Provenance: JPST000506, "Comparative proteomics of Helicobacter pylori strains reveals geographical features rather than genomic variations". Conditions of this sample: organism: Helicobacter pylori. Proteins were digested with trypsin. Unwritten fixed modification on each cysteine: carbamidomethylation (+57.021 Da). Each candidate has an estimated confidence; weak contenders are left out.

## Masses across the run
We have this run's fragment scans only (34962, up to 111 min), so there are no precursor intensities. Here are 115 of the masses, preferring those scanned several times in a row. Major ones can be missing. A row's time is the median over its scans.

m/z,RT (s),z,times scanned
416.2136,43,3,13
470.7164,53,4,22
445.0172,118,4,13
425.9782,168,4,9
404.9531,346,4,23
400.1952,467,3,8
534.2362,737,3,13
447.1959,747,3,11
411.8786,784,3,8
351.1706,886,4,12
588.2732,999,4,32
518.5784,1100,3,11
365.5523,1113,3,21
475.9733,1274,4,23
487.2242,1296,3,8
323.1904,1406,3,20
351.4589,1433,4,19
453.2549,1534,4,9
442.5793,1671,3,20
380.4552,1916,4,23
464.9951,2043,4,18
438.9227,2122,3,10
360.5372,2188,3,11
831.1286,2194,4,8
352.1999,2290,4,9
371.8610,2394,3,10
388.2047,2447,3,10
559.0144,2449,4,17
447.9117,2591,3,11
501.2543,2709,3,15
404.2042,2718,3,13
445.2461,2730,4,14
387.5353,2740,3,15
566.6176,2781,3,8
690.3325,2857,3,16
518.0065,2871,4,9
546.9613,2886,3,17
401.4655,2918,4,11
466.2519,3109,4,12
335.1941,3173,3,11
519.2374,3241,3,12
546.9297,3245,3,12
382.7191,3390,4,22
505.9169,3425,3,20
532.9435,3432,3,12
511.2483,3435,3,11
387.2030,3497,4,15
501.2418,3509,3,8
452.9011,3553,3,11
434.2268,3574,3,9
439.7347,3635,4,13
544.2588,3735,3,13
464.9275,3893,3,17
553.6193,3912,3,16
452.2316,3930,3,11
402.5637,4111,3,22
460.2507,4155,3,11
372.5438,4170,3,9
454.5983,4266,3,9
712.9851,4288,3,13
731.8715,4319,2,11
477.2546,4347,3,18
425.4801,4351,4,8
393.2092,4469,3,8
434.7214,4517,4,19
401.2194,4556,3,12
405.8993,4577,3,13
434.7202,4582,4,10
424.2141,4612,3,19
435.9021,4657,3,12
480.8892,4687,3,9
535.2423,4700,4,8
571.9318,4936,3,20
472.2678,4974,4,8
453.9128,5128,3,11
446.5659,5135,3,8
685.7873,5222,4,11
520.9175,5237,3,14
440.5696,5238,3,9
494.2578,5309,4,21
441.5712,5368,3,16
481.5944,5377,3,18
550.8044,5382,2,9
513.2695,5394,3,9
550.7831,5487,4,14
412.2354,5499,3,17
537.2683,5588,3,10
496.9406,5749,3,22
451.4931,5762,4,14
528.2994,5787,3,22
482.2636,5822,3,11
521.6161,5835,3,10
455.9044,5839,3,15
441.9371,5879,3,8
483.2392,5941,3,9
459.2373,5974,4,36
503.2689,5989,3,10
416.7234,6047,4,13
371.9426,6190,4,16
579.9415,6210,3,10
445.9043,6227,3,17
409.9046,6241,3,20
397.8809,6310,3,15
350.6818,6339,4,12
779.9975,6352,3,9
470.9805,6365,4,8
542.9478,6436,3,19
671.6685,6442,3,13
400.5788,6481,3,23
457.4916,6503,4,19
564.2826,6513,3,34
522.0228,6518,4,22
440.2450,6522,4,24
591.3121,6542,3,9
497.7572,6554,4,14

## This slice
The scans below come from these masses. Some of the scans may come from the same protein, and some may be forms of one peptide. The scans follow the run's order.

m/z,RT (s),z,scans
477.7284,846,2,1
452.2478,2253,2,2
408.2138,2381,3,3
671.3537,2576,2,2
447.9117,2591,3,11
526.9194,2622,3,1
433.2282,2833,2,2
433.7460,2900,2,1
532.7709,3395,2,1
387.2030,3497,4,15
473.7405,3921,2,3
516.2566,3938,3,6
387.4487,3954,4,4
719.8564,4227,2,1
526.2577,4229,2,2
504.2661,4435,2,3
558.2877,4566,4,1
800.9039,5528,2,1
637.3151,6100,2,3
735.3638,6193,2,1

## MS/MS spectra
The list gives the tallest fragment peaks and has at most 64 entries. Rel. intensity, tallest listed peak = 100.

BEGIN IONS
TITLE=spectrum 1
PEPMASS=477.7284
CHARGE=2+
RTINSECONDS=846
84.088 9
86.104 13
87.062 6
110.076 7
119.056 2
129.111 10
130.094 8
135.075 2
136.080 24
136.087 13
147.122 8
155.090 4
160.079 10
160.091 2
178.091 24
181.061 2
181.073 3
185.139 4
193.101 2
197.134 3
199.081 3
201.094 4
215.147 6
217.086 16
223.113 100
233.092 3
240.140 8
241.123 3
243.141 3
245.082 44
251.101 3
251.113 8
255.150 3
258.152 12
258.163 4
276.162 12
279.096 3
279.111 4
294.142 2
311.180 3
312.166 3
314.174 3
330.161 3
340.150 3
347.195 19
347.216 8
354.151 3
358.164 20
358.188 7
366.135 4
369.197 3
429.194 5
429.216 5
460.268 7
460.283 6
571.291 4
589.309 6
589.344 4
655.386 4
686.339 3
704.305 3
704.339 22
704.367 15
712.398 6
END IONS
Assignments: 347.195 y(3), 460.283 y(4), 589.309 y(5), 704.339 y(6), 251.101 b(2), 366.135 b(3), 330.161 y(3)-NH3, 686.339 y(6)-H2O, 233.092 b(2)-H2O
Putative peptide: SYDEIAEK
Certainty: probable, 90%
From: DNA-directed RNA polymerase subunit alpha (rpoA, Q9ZJT5)

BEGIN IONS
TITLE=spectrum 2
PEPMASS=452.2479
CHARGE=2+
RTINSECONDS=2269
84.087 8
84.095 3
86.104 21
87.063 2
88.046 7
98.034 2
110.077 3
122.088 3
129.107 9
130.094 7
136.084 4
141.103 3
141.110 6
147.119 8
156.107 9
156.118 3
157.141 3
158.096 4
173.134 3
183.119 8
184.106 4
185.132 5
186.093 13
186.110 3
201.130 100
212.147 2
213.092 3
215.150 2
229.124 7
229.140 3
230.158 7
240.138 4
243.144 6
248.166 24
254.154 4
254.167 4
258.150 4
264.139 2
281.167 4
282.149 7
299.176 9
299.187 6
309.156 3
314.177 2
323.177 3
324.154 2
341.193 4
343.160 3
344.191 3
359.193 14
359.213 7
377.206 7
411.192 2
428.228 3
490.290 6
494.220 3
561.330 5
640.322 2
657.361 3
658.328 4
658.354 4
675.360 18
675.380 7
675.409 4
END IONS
Assignments: 248.166 y(2), 377.206 y(3), 490.290 y(4), 561.330 y(5), 281.167 y(5)^2+, 675.360 y(6), 229.124 b(2), 343.160 b(3), 359.193 y(3)-H2O, 657.361 y(6)-H2O, 658.354 y(6)-NH3
Putative peptide: DINALETK
Certainty: probable, 90%
From: DUF4006 family protein (BB451_02590, A0AB73HK52)

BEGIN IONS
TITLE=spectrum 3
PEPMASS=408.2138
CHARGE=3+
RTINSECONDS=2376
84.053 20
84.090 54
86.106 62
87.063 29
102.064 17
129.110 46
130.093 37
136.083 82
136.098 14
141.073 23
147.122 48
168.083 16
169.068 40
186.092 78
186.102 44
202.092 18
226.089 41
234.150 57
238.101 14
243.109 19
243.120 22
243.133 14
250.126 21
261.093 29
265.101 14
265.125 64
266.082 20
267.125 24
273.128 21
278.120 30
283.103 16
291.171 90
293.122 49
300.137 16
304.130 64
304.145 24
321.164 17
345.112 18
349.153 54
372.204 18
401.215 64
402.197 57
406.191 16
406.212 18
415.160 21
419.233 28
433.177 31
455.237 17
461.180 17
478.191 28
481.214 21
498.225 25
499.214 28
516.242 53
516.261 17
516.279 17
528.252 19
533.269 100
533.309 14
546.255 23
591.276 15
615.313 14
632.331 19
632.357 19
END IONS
Assignments: 291.171 y(3), 419.233 y(4), 533.269 y(5), 632.331 y(6), 349.153 b(3), 478.191 b(4), 591.276 b(5), 401.215 y(4)-H2O, 516.242 y(5)-NH3, 615.313 y(6)-NH3, 402.197 precursor-H2O^3+
Putative peptide: ANYELVNQGSK
Certainty: confident, 99%
From: DUF4006 family protein (BB451_02590, A0AB73HK52)

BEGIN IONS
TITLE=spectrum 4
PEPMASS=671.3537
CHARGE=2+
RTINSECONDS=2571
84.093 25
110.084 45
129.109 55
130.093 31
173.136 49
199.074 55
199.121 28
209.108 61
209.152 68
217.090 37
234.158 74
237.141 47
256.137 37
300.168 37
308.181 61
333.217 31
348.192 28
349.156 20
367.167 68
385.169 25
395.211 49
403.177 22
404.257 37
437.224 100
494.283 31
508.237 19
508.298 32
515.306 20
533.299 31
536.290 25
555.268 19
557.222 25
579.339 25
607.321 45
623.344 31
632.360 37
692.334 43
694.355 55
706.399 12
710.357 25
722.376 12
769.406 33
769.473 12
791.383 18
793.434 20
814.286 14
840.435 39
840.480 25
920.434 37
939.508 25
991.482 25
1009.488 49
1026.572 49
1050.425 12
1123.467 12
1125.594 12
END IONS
Assignments: 333.217 y(3), 404.257 y(4), 533.299 y(5), 632.360 y(6), 769.406 y(7), 939.508 y(9), 1026.572 y(10), 403.177 b(4), 710.357 b(7), 1009.488 b(10), 199.074 b(2)-H2O, 385.169 b(4)-H2O, 555.268 b(6)-H2O, 692.334 b(7)-H2O, 920.434 b(9)-H2O, 991.482 b(10)-H2O
Putative peptide: ESVSVAHVEAVSK
Certainty: confident, 99%
From: Large ribosomal subunit protein uL10 (rplJ, P56036)

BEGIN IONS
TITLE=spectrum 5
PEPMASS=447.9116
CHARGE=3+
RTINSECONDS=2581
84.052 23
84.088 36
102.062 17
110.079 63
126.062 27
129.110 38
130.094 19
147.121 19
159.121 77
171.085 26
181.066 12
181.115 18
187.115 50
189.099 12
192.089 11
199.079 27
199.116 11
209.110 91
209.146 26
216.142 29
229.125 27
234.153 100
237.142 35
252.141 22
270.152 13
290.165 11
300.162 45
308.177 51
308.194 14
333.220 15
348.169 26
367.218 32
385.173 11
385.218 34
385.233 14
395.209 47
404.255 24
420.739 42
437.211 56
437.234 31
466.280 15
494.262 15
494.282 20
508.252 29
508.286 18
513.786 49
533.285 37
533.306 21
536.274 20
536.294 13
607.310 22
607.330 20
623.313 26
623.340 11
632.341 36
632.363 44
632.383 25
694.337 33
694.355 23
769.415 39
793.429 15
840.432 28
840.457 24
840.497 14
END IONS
Same neutral mass as scan 4, in a different charge state and at about the same time. Shared peaks include scan 4's y(3), y(4), y(6) and y(7).
Assignments: 333.220 y(3), 404.255 y(4), 533.285 y(5), 632.363 y(6), 769.415 y(7), 385.218 y(7)^2+, 840.457 y(8), 420.739 y(8)^2+, 513.786 y(10)^2+, 308.177 y(6)-NH3^2+, 385.173 b(4)-H2O
Putative peptide: ESVSVAHVEAVSK
Certainty: confident, 99%
From: Large ribosomal subunit protein uL10 (rplJ, P56036)

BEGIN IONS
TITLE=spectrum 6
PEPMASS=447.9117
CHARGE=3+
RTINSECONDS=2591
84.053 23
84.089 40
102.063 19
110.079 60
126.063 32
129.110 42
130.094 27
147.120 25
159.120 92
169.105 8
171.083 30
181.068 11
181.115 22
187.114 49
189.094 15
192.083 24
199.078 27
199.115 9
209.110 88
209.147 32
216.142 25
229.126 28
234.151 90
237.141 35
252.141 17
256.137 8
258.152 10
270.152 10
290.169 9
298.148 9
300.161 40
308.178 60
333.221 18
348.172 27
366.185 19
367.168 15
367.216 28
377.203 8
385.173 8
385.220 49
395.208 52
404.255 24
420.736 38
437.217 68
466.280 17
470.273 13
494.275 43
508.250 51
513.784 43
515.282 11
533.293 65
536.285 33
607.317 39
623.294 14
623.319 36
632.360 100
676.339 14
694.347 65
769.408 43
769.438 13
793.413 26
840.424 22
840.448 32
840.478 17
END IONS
The same precursor as scan 5 and at about the same time. Shared peaks include scan 5's y(4), y(5), y(6), y(7), y(7)^2+, y(8), y(8)^2+ and y(10)^2+.
Assignments: 404.255 y(4), 533.293 y(5), 632.360 y(6), 769.408 y(7), 385.220 y(7)^2+, 840.448 y(8), 420.736 y(8)^2+, 470.273 y(9)^2+, 513.784 y(10)^2+, 515.282 y(5)-H2O, 385.173 b(4)-H2O, 437.217 internal AHVE
Putative peptide: ESVSVAHVEAVSK
Certainty: confident, 99%
From: Large ribosomal subunit protein uL10 (rplJ, P56036)

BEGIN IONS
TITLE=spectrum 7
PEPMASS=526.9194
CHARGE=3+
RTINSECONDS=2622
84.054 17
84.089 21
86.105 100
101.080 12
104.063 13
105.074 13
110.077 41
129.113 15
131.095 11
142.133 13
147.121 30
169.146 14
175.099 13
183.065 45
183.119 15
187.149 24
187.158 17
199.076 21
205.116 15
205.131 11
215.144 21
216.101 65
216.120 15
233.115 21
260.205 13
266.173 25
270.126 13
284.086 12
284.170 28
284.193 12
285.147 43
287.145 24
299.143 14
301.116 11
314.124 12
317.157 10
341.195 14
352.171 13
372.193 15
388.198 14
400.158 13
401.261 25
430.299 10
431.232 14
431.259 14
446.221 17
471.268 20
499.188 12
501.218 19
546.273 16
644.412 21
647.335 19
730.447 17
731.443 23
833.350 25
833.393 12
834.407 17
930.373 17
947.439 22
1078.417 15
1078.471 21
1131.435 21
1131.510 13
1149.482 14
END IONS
Assignments: 284.170 y(2), 431.232 y(3), 216.120 y(3)^2+, 546.273 y(4), 833.393 y(7), 947.439 y(8), 1078.471 y(9), 1149.482 y(10), 1131.510 y(10)-H2O
Putative peptide: ITSQAMNGETDFHK
Certainty: probable, 90%
From: Phosphoserine phosphatase (BIZ48_03130, A0A1Q9J9Z7)

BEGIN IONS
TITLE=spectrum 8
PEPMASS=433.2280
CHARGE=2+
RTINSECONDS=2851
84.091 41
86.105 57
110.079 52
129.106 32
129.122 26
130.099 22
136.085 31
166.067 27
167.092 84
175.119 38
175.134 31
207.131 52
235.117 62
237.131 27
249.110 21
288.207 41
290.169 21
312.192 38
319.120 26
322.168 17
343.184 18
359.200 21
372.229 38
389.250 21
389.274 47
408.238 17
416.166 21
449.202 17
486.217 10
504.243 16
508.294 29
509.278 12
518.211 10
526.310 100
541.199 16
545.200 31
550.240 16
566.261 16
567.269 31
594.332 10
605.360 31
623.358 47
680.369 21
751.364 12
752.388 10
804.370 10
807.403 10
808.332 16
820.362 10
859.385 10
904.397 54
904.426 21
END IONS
Assignments: 175.119 y(1), 288.207 y(2), 389.250 y(3), 526.310 y(4), 623.358 y(5), 372.229 y(3)-NH3, 508.294 y(4)-H2O, 509.278 y(4)-NH3, 605.360 y(5)-H2O
Putative peptide: (pyro)-QMPHTLR
Certainty: confident, 99%
From: Glutamine synthetase (glnA, A0A2T6RRA6)

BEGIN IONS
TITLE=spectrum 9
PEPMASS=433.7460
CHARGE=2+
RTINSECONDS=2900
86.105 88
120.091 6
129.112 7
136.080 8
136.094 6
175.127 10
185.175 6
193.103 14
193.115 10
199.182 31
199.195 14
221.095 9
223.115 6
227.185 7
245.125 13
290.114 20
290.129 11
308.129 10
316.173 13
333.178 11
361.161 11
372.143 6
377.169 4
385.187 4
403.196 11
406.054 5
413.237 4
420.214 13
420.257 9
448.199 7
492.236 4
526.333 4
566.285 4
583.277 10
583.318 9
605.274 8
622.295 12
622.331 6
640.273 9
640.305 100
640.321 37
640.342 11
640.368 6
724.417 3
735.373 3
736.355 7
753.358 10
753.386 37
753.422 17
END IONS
Assignments: 420.214 y(4), 583.277 y(5), 640.305 y(6), 753.386 y(7), 245.125 y(2)-NH3, 403.196 y(4)-NH3, 622.295 y(6)-H2O, 735.373 y(7)-H2O, 736.355 y(7)-NH3, 199.182 a(2), 129.112 imm. R
Putative peptide: ILGYSASR
Certainty: confident, 99%
From: UvrABC system protein A (uvrA, A0AAE7PFF4)

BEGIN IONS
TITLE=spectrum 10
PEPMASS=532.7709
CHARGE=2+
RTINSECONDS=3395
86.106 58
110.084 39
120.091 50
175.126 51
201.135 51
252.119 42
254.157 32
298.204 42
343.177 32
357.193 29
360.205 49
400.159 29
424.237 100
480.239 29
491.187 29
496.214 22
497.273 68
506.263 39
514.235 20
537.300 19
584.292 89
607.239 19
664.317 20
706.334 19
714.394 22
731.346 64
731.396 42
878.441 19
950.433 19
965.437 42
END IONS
Assignments: 360.205 y(3), 584.292 y(5), 731.346 y(6), 878.441 y(7), 343.177 y(3)-NH3, 480.239 y(4)-NH3
Putative peptide: VSFFSHNAR
Certainty: confident, 99%
From: Transcription termination/antitermination protein NusA (nusA, P55977)

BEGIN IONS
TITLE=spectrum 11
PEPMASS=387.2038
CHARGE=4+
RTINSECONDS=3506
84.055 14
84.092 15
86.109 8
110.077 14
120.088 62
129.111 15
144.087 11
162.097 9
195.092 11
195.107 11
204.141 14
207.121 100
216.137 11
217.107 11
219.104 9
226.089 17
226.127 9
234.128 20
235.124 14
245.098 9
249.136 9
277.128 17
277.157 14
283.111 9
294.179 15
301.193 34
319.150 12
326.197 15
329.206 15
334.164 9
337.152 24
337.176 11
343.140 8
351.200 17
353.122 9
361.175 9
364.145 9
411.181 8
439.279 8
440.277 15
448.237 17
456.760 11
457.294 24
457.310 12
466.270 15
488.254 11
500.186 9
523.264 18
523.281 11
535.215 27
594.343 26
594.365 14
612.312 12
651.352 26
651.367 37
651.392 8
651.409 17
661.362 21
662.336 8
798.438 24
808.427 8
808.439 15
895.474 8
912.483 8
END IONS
Assignments: 457.294 y(4), 594.343 y(5), 651.367 y(6), 798.438 y(7), 912.483 y(8), 364.145 b(3), 535.215 b(5), 439.279 y(4)-H2O, 448.237 y(8)-NH3^2+
Putative peptide: SFENGVNFGHRPGK
Certainty: confident, 99%
From: Glutamine synthetase (glnA, A0A2T6RRA6)

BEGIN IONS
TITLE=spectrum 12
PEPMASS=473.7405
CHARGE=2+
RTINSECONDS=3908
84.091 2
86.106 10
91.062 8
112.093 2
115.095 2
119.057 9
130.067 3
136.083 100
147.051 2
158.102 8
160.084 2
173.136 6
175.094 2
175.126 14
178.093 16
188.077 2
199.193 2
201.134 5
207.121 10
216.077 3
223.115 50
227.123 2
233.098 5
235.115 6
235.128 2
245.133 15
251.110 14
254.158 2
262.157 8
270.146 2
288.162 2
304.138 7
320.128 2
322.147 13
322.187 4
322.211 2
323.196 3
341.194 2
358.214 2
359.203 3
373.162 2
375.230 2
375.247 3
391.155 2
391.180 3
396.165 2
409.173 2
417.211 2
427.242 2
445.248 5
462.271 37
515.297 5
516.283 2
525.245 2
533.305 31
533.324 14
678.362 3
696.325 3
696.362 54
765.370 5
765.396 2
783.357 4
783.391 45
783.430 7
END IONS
Assignments: 375.230 y(3), 462.271 y(4), 533.305 y(5), 696.362 y(6), 783.391 y(7), 358.214 y(3)-NH3, 445.248 y(4)-NH3, 515.297 y(5)-H2O, 516.283 y(5)-NH3, 678.362 y(6)-H2O, 765.396 y(7)-H2O
Putative peptide: YSYASLSR
Certainty: confident, 99%
From: 50S ribosomal protein L22 (HK440_03265, A0AAE7DU84)

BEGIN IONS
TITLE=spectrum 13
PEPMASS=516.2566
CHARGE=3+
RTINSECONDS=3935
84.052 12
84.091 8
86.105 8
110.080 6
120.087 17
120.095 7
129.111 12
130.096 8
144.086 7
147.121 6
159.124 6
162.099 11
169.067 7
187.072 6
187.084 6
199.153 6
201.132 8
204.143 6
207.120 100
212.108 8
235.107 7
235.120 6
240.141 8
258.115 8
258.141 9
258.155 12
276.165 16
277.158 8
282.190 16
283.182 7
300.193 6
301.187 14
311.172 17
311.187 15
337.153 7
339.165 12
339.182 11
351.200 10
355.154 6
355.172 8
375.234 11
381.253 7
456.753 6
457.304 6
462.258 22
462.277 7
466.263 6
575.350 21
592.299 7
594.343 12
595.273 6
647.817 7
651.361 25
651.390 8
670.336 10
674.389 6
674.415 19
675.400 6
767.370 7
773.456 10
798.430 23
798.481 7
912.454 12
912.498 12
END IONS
Assignments: 301.187 y(3), 594.343 y(5), 651.361 y(6), 798.430 y(7), 912.498 y(8), 592.299 y(11)^2+, 235.107 b(2), 647.817 y(12)-H2O^2+
Putative peptide: SFEDGVNFGHRPGK
Certainty: probable, 90%
From: Glutamine synthetase (glnA, A0A2T6RRA6) (or a close relative)

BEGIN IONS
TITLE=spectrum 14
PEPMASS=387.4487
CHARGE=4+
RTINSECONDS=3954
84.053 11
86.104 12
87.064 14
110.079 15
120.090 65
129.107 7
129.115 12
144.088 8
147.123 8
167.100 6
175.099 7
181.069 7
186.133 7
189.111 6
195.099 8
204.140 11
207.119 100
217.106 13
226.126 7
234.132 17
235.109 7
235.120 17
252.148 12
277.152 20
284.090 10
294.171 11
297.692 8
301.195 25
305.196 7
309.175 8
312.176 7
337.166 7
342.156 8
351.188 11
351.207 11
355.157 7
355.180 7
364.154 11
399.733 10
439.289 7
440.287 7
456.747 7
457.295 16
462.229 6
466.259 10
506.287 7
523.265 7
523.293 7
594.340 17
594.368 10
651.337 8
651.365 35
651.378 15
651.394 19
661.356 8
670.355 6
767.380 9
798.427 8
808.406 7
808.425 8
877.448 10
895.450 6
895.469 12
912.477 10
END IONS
The same neutral mass as scan 13, in a different charge state and at about the same time. Shared peaks include that scan's b(2), y(3), y(5), y(6), y(7) and y(8).
Assignments: 301.195 y(3), 457.295 y(4), 594.340 y(5), 651.365 y(6), 798.427 y(7), 399.733 y(7)^2+, 912.477 y(8), 456.747 y(8)^2+, 506.287 y(9)^2+, 235.109 b(2), 364.154 b(3), 895.450 y(8)-NH3, 129.115 imm. R
Putative peptide: SFEDGVNFGHRPGK
Certainty: probable, 85%
Lower-ranked matches: SFENGVNFGHRPGK isolated at M+1, unlikely, 15%
More than one peptide fits the precursor and some of the fragments.
From: Glutamine synthetase (glnA, A0A2T6RRA6) (or a close relative)

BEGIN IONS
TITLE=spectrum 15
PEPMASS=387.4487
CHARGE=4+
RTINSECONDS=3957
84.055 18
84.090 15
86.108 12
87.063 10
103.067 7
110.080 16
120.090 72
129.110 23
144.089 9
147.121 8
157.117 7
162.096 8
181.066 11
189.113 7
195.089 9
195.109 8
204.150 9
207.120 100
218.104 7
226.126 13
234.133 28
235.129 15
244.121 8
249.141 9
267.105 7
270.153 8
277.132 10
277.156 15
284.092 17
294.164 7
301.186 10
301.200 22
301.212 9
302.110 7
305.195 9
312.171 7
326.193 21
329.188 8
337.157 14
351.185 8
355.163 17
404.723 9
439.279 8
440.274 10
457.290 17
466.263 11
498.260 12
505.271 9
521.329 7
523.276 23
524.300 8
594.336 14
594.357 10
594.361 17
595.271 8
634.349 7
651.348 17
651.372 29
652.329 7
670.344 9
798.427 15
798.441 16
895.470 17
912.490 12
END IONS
The same precursor as scan 14 and at about the same time. Shared peaks include that scan's y(4), y(6), y(7) and y(8).
Assignments: 301.186 y(3), 457.290 y(4), 594.357 y(5), 651.372 y(6), 326.193 y(6)^2+, 798.441 y(7), 912.490 y(8), 439.279 y(4)-H2O, 634.349 y(6)-NH3, 895.470 y(8)-NH3
Putative peptide: SFEDGVNFGHRPGK
Certainty: likely, 80%
Lower-ranked matches: SFENGVNFGHRPGK isolated at M+1, unlikely, 10%
More than one peptide fits the precursor and some of the fragments.
From: Glutamine synthetase (glnA, A0A2T6RRA6) (or a close relative), if the peptide is right

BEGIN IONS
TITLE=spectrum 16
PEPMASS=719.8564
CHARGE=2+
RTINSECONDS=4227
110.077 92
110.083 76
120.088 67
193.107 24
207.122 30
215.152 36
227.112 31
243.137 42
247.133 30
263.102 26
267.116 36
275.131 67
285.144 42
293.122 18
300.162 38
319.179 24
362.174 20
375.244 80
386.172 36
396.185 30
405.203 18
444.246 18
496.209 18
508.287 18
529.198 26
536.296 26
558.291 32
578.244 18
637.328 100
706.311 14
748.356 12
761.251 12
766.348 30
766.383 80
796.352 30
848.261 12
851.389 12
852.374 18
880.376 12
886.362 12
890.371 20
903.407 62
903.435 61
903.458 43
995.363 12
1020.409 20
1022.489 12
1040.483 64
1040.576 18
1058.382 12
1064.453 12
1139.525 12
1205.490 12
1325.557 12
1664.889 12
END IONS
Assignments: 637.328 y(5), 766.383 y(6), 903.435 y(7), 1040.483 y(8), 243.137 b(2), 748.356 y(6)-H2O, 1022.489 y(8)-H2O
Putative peptide: IEGVHHEFDSLR
Certainty: probable, 90%
From: DNA-directed RNA polymerase subunit alpha (rpoA, Q9ZJT5)

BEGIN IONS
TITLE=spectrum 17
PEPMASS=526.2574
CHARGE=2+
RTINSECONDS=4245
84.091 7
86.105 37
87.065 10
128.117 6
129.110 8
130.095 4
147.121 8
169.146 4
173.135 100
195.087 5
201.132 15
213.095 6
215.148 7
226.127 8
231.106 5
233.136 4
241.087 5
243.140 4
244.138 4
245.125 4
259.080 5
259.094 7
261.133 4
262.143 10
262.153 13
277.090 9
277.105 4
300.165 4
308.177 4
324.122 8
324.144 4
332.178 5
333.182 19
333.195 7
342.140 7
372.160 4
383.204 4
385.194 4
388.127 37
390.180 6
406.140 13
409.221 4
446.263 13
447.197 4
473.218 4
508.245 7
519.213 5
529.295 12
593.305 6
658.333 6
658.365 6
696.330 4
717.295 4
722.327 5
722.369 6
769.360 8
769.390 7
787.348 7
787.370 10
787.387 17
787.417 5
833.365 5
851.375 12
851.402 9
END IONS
Assignments: 262.143 y(2), 333.182 y(3), 446.263 y(4), 593.305 y(5), 722.327 y(6), 851.375 y(7), 787.387 y(7)-CH4SO, 833.365 y(7)-H2O
Putative peptide: SLEEM(ox)LADK
Certainty: probable, 90%
From: Glutamine synthetase (glnA, A0A2T6RRA6)

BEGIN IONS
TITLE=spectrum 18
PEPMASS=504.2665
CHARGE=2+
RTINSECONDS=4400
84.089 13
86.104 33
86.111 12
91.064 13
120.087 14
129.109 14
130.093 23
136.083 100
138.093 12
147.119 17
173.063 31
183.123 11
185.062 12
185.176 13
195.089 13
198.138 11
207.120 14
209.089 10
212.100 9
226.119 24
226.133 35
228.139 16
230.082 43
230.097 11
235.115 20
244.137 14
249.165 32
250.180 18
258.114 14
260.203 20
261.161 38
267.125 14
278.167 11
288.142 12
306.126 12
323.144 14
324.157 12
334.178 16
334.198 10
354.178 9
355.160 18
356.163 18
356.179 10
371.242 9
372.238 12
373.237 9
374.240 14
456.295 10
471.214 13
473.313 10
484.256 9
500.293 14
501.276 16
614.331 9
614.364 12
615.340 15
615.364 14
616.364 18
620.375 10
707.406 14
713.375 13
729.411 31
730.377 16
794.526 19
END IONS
Assignments: 261.161 y(2), 374.240 y(3), 473.313 y(4), 620.375 y(5), 707.406 y(6)
Putative peptide: DGGASFVINK
Certainty: probable, 90%
From: Amino acid ABC transporter substrate-binding protein (HG562_04725, A0AAE7P9K7)

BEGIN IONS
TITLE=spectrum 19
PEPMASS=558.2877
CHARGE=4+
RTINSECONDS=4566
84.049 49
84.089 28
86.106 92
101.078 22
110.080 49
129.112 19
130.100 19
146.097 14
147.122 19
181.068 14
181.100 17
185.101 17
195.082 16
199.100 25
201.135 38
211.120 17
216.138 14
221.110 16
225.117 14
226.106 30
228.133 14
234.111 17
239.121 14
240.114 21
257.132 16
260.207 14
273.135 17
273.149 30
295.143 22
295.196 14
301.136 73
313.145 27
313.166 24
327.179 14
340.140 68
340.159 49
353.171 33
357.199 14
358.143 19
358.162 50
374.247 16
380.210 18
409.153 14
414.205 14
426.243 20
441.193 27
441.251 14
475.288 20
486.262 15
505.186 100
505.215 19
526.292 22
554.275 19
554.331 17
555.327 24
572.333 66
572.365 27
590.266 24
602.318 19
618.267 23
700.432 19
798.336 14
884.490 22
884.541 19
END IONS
Assignments: 475.288 y(4), 572.333 y(5), 700.432 y(6), 505.186 b(4), 618.267 b(5), 554.331 y(5)-H2O, 340.140 b(3)-H2O, 798.336 b(7)-CH4SO, 273.135 a(2)
Putative peptide: HYGM(ox)LEDIQQNPSKPTNLK isolated at M+1
Certainty: unlikely, 15%
Lower-ranked matches: HYGM(ox)LEDIQQNPSKPTNIK isolated at M+1, unlikely, 15%; something else, likely, 70%
Mass alone cannot separate the I and L versions.
From: 50S ribosomal protein L22 (HK440_03265, A0AAE7DU84), if the peptide is right

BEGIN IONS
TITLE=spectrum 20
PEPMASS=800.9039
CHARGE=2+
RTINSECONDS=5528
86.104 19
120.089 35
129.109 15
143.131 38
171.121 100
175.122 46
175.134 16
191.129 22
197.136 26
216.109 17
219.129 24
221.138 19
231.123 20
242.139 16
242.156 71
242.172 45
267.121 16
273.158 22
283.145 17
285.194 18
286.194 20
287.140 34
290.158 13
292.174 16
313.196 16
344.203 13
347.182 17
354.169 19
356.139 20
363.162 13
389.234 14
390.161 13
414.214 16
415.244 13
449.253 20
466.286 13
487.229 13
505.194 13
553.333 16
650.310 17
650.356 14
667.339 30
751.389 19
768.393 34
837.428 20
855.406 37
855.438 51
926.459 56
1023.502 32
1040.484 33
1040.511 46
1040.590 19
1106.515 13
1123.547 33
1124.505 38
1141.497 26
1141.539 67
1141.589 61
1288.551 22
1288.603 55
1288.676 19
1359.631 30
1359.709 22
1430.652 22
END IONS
Assignments: 175.122 y(1), 466.286 y(3), 768.393 y(6), 855.438 y(7), 926.459 y(8), 1040.511 y(9), 1141.539 y(10), 1288.603 y(11), 449.253 y(3)-NH3, 837.428 y(7)-H2O, 1023.502 y(9)-NH3, 1123.547 y(10)-H2O, 363.162 internal FTN, 390.161 internal STNS
Putative peptide: GLAAFTNASTNSYKR
Certainty: confident, 99%
From: Glutamine synthetase (glnA, A0A2T6RRA6)

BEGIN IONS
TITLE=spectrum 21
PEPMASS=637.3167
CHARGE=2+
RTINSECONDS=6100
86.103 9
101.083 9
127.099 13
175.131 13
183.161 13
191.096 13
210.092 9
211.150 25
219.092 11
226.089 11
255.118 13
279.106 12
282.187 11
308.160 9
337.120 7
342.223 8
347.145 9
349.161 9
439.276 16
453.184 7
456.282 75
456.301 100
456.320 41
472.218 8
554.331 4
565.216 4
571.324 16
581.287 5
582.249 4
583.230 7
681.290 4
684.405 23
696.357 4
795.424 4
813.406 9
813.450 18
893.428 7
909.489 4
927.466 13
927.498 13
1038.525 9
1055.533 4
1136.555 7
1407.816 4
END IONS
Assignments: 456.301 y(4), 571.324 y(5), 684.405 y(6), 813.450 y(7), 927.498 y(8), 1055.533 y(9), 347.145 b(3), 439.276 y(4)-NH3, 795.424 y(7)-H2O, 909.489 y(8)-H2O, 1038.525 y(9)-NH3
Putative peptide: M(ox)AQNELDPLAR
Certainty: confident, 99%
From: Transcription termination/antitermination protein NusA (nusA, P55977)

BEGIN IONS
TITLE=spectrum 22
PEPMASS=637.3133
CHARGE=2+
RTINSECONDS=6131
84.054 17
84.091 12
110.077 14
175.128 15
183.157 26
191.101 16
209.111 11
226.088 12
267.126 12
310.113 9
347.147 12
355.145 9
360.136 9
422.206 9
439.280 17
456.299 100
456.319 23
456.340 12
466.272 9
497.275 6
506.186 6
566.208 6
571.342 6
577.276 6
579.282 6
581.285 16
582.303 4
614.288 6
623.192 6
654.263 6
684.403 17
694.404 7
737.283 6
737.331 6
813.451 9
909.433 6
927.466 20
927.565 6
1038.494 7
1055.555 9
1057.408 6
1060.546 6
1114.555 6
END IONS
The same precursor as scan 21. The peaks in common include scan 21's y(4), y(6), y(7) and y(9).
Assignments: 456.299 y(4), 684.403 y(6), 813.451 y(7), 1055.555 y(9)
Putative peptide: M(ox)AQNELDPLAR
Certainty: probable, 90%
From: Transcription termination/antitermination protein NusA (nusA, P55977)

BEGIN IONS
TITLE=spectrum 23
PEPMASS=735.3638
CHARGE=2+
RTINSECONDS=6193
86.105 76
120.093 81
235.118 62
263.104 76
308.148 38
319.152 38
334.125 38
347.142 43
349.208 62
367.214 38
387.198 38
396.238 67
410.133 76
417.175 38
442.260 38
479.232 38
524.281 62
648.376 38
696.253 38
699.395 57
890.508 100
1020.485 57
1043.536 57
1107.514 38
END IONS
Assignments: 349.208 y(3), 890.508 y(8), 263.104 b(2), 410.133 b(3)
Putative peptide: FDM(ox)VANQVSLTTK
Certainty: probable, 90%
From: Amino acid ABC transporter substrate-binding protein (HG562_04725, A0AAE7P9K7)

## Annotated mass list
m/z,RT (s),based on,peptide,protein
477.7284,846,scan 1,SYDEIAEK,rpoA
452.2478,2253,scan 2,DINALETK,DUF4006 family protein (A0AB73HK52)
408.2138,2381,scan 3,ANYELVNQGSK,DUF4006 family protein (A0AB73HK52)
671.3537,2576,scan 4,ESVSVAHVEAVSK,rplJ
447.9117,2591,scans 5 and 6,ESVSVAHVEAVSK,rplJ
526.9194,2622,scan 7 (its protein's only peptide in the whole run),ITSQAMNGETDFHK,Phosphoserine phosphatase (A0A1Q9J9Z7) (rests on one peptide)
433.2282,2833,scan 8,(pyro)-QMPHTLR,glnA
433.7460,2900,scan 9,ILGYSASR,uvrA
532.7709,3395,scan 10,VSFFSHNAR,nusA
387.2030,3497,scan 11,SFENGVNFGHRPGK,glnA
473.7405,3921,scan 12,YSYASLSR,50S ribosomal protein L22 (A0AAE7DU84)
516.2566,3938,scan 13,SFEDGVNFGHRPGK,glnA (or a close relative)
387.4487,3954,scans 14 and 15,SFEDGVNFGHRPGK,glnA (or a close relative)
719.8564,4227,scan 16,IEGVHHEFDSLR,rpoA
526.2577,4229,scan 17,SLEEM(ox)LADK,glnA
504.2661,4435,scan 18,DGGASFVINK,Amino acid ABC transporter substrate-binding protein (A0AAE7P9K7)
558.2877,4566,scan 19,HYGM(ox)LEDIQQNPSKPTNLK isolated at M+1 (only a guess),"50S ribosomal protein L22 (A0AAE7DU84), if the peptide is right"
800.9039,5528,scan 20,GLAAFTNASTNSYKR,glnA
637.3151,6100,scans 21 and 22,M(ox)AQNELDPLAR,nusA
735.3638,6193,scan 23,FDM(ox)VANQVSLTTK,Amino acid ABC transporter substrate-binding protein (A0AAE7P9K7)

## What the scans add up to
- Scans 1 and 16: 2 peptides of DNA-directed RNA polymerase subunit alpha (rpoA, Q9ZJT5). These scans cover residues 61-72 and 303-310 of its 344 residues.
- Scans 2 and 3: 2 peptides of DUF4006 family protein (BB451_02590, A0AB73HK52). These scans cover residues 44-51 and 57-67 of its 68 residues.
- Scans 8, 11, 13, 14, 17 and 20: 5 peptides of Glutamine synthetase (glnA, A0A2T6RRA6). These scans cover residues 173-186, 317-331, 421-427 and 429-437 of its 481 residues. 1 of the peptides could also come from a close relative. Scan 15 may belong here too.
- Scans 10, 21 and 22: 2 peptides of Transcription termination/antitermination protein NusA (nusA, P55977). These scans cover residues 33-43 and 239-247 of its 395 residues.
- Scans 18 and 23: 2 peptides of Amino acid ABC transporter substrate-binding protein (HG562_04725, A0AAE7P9K7). These scans cover residues 92-104 and 212-221 of its 258 residues.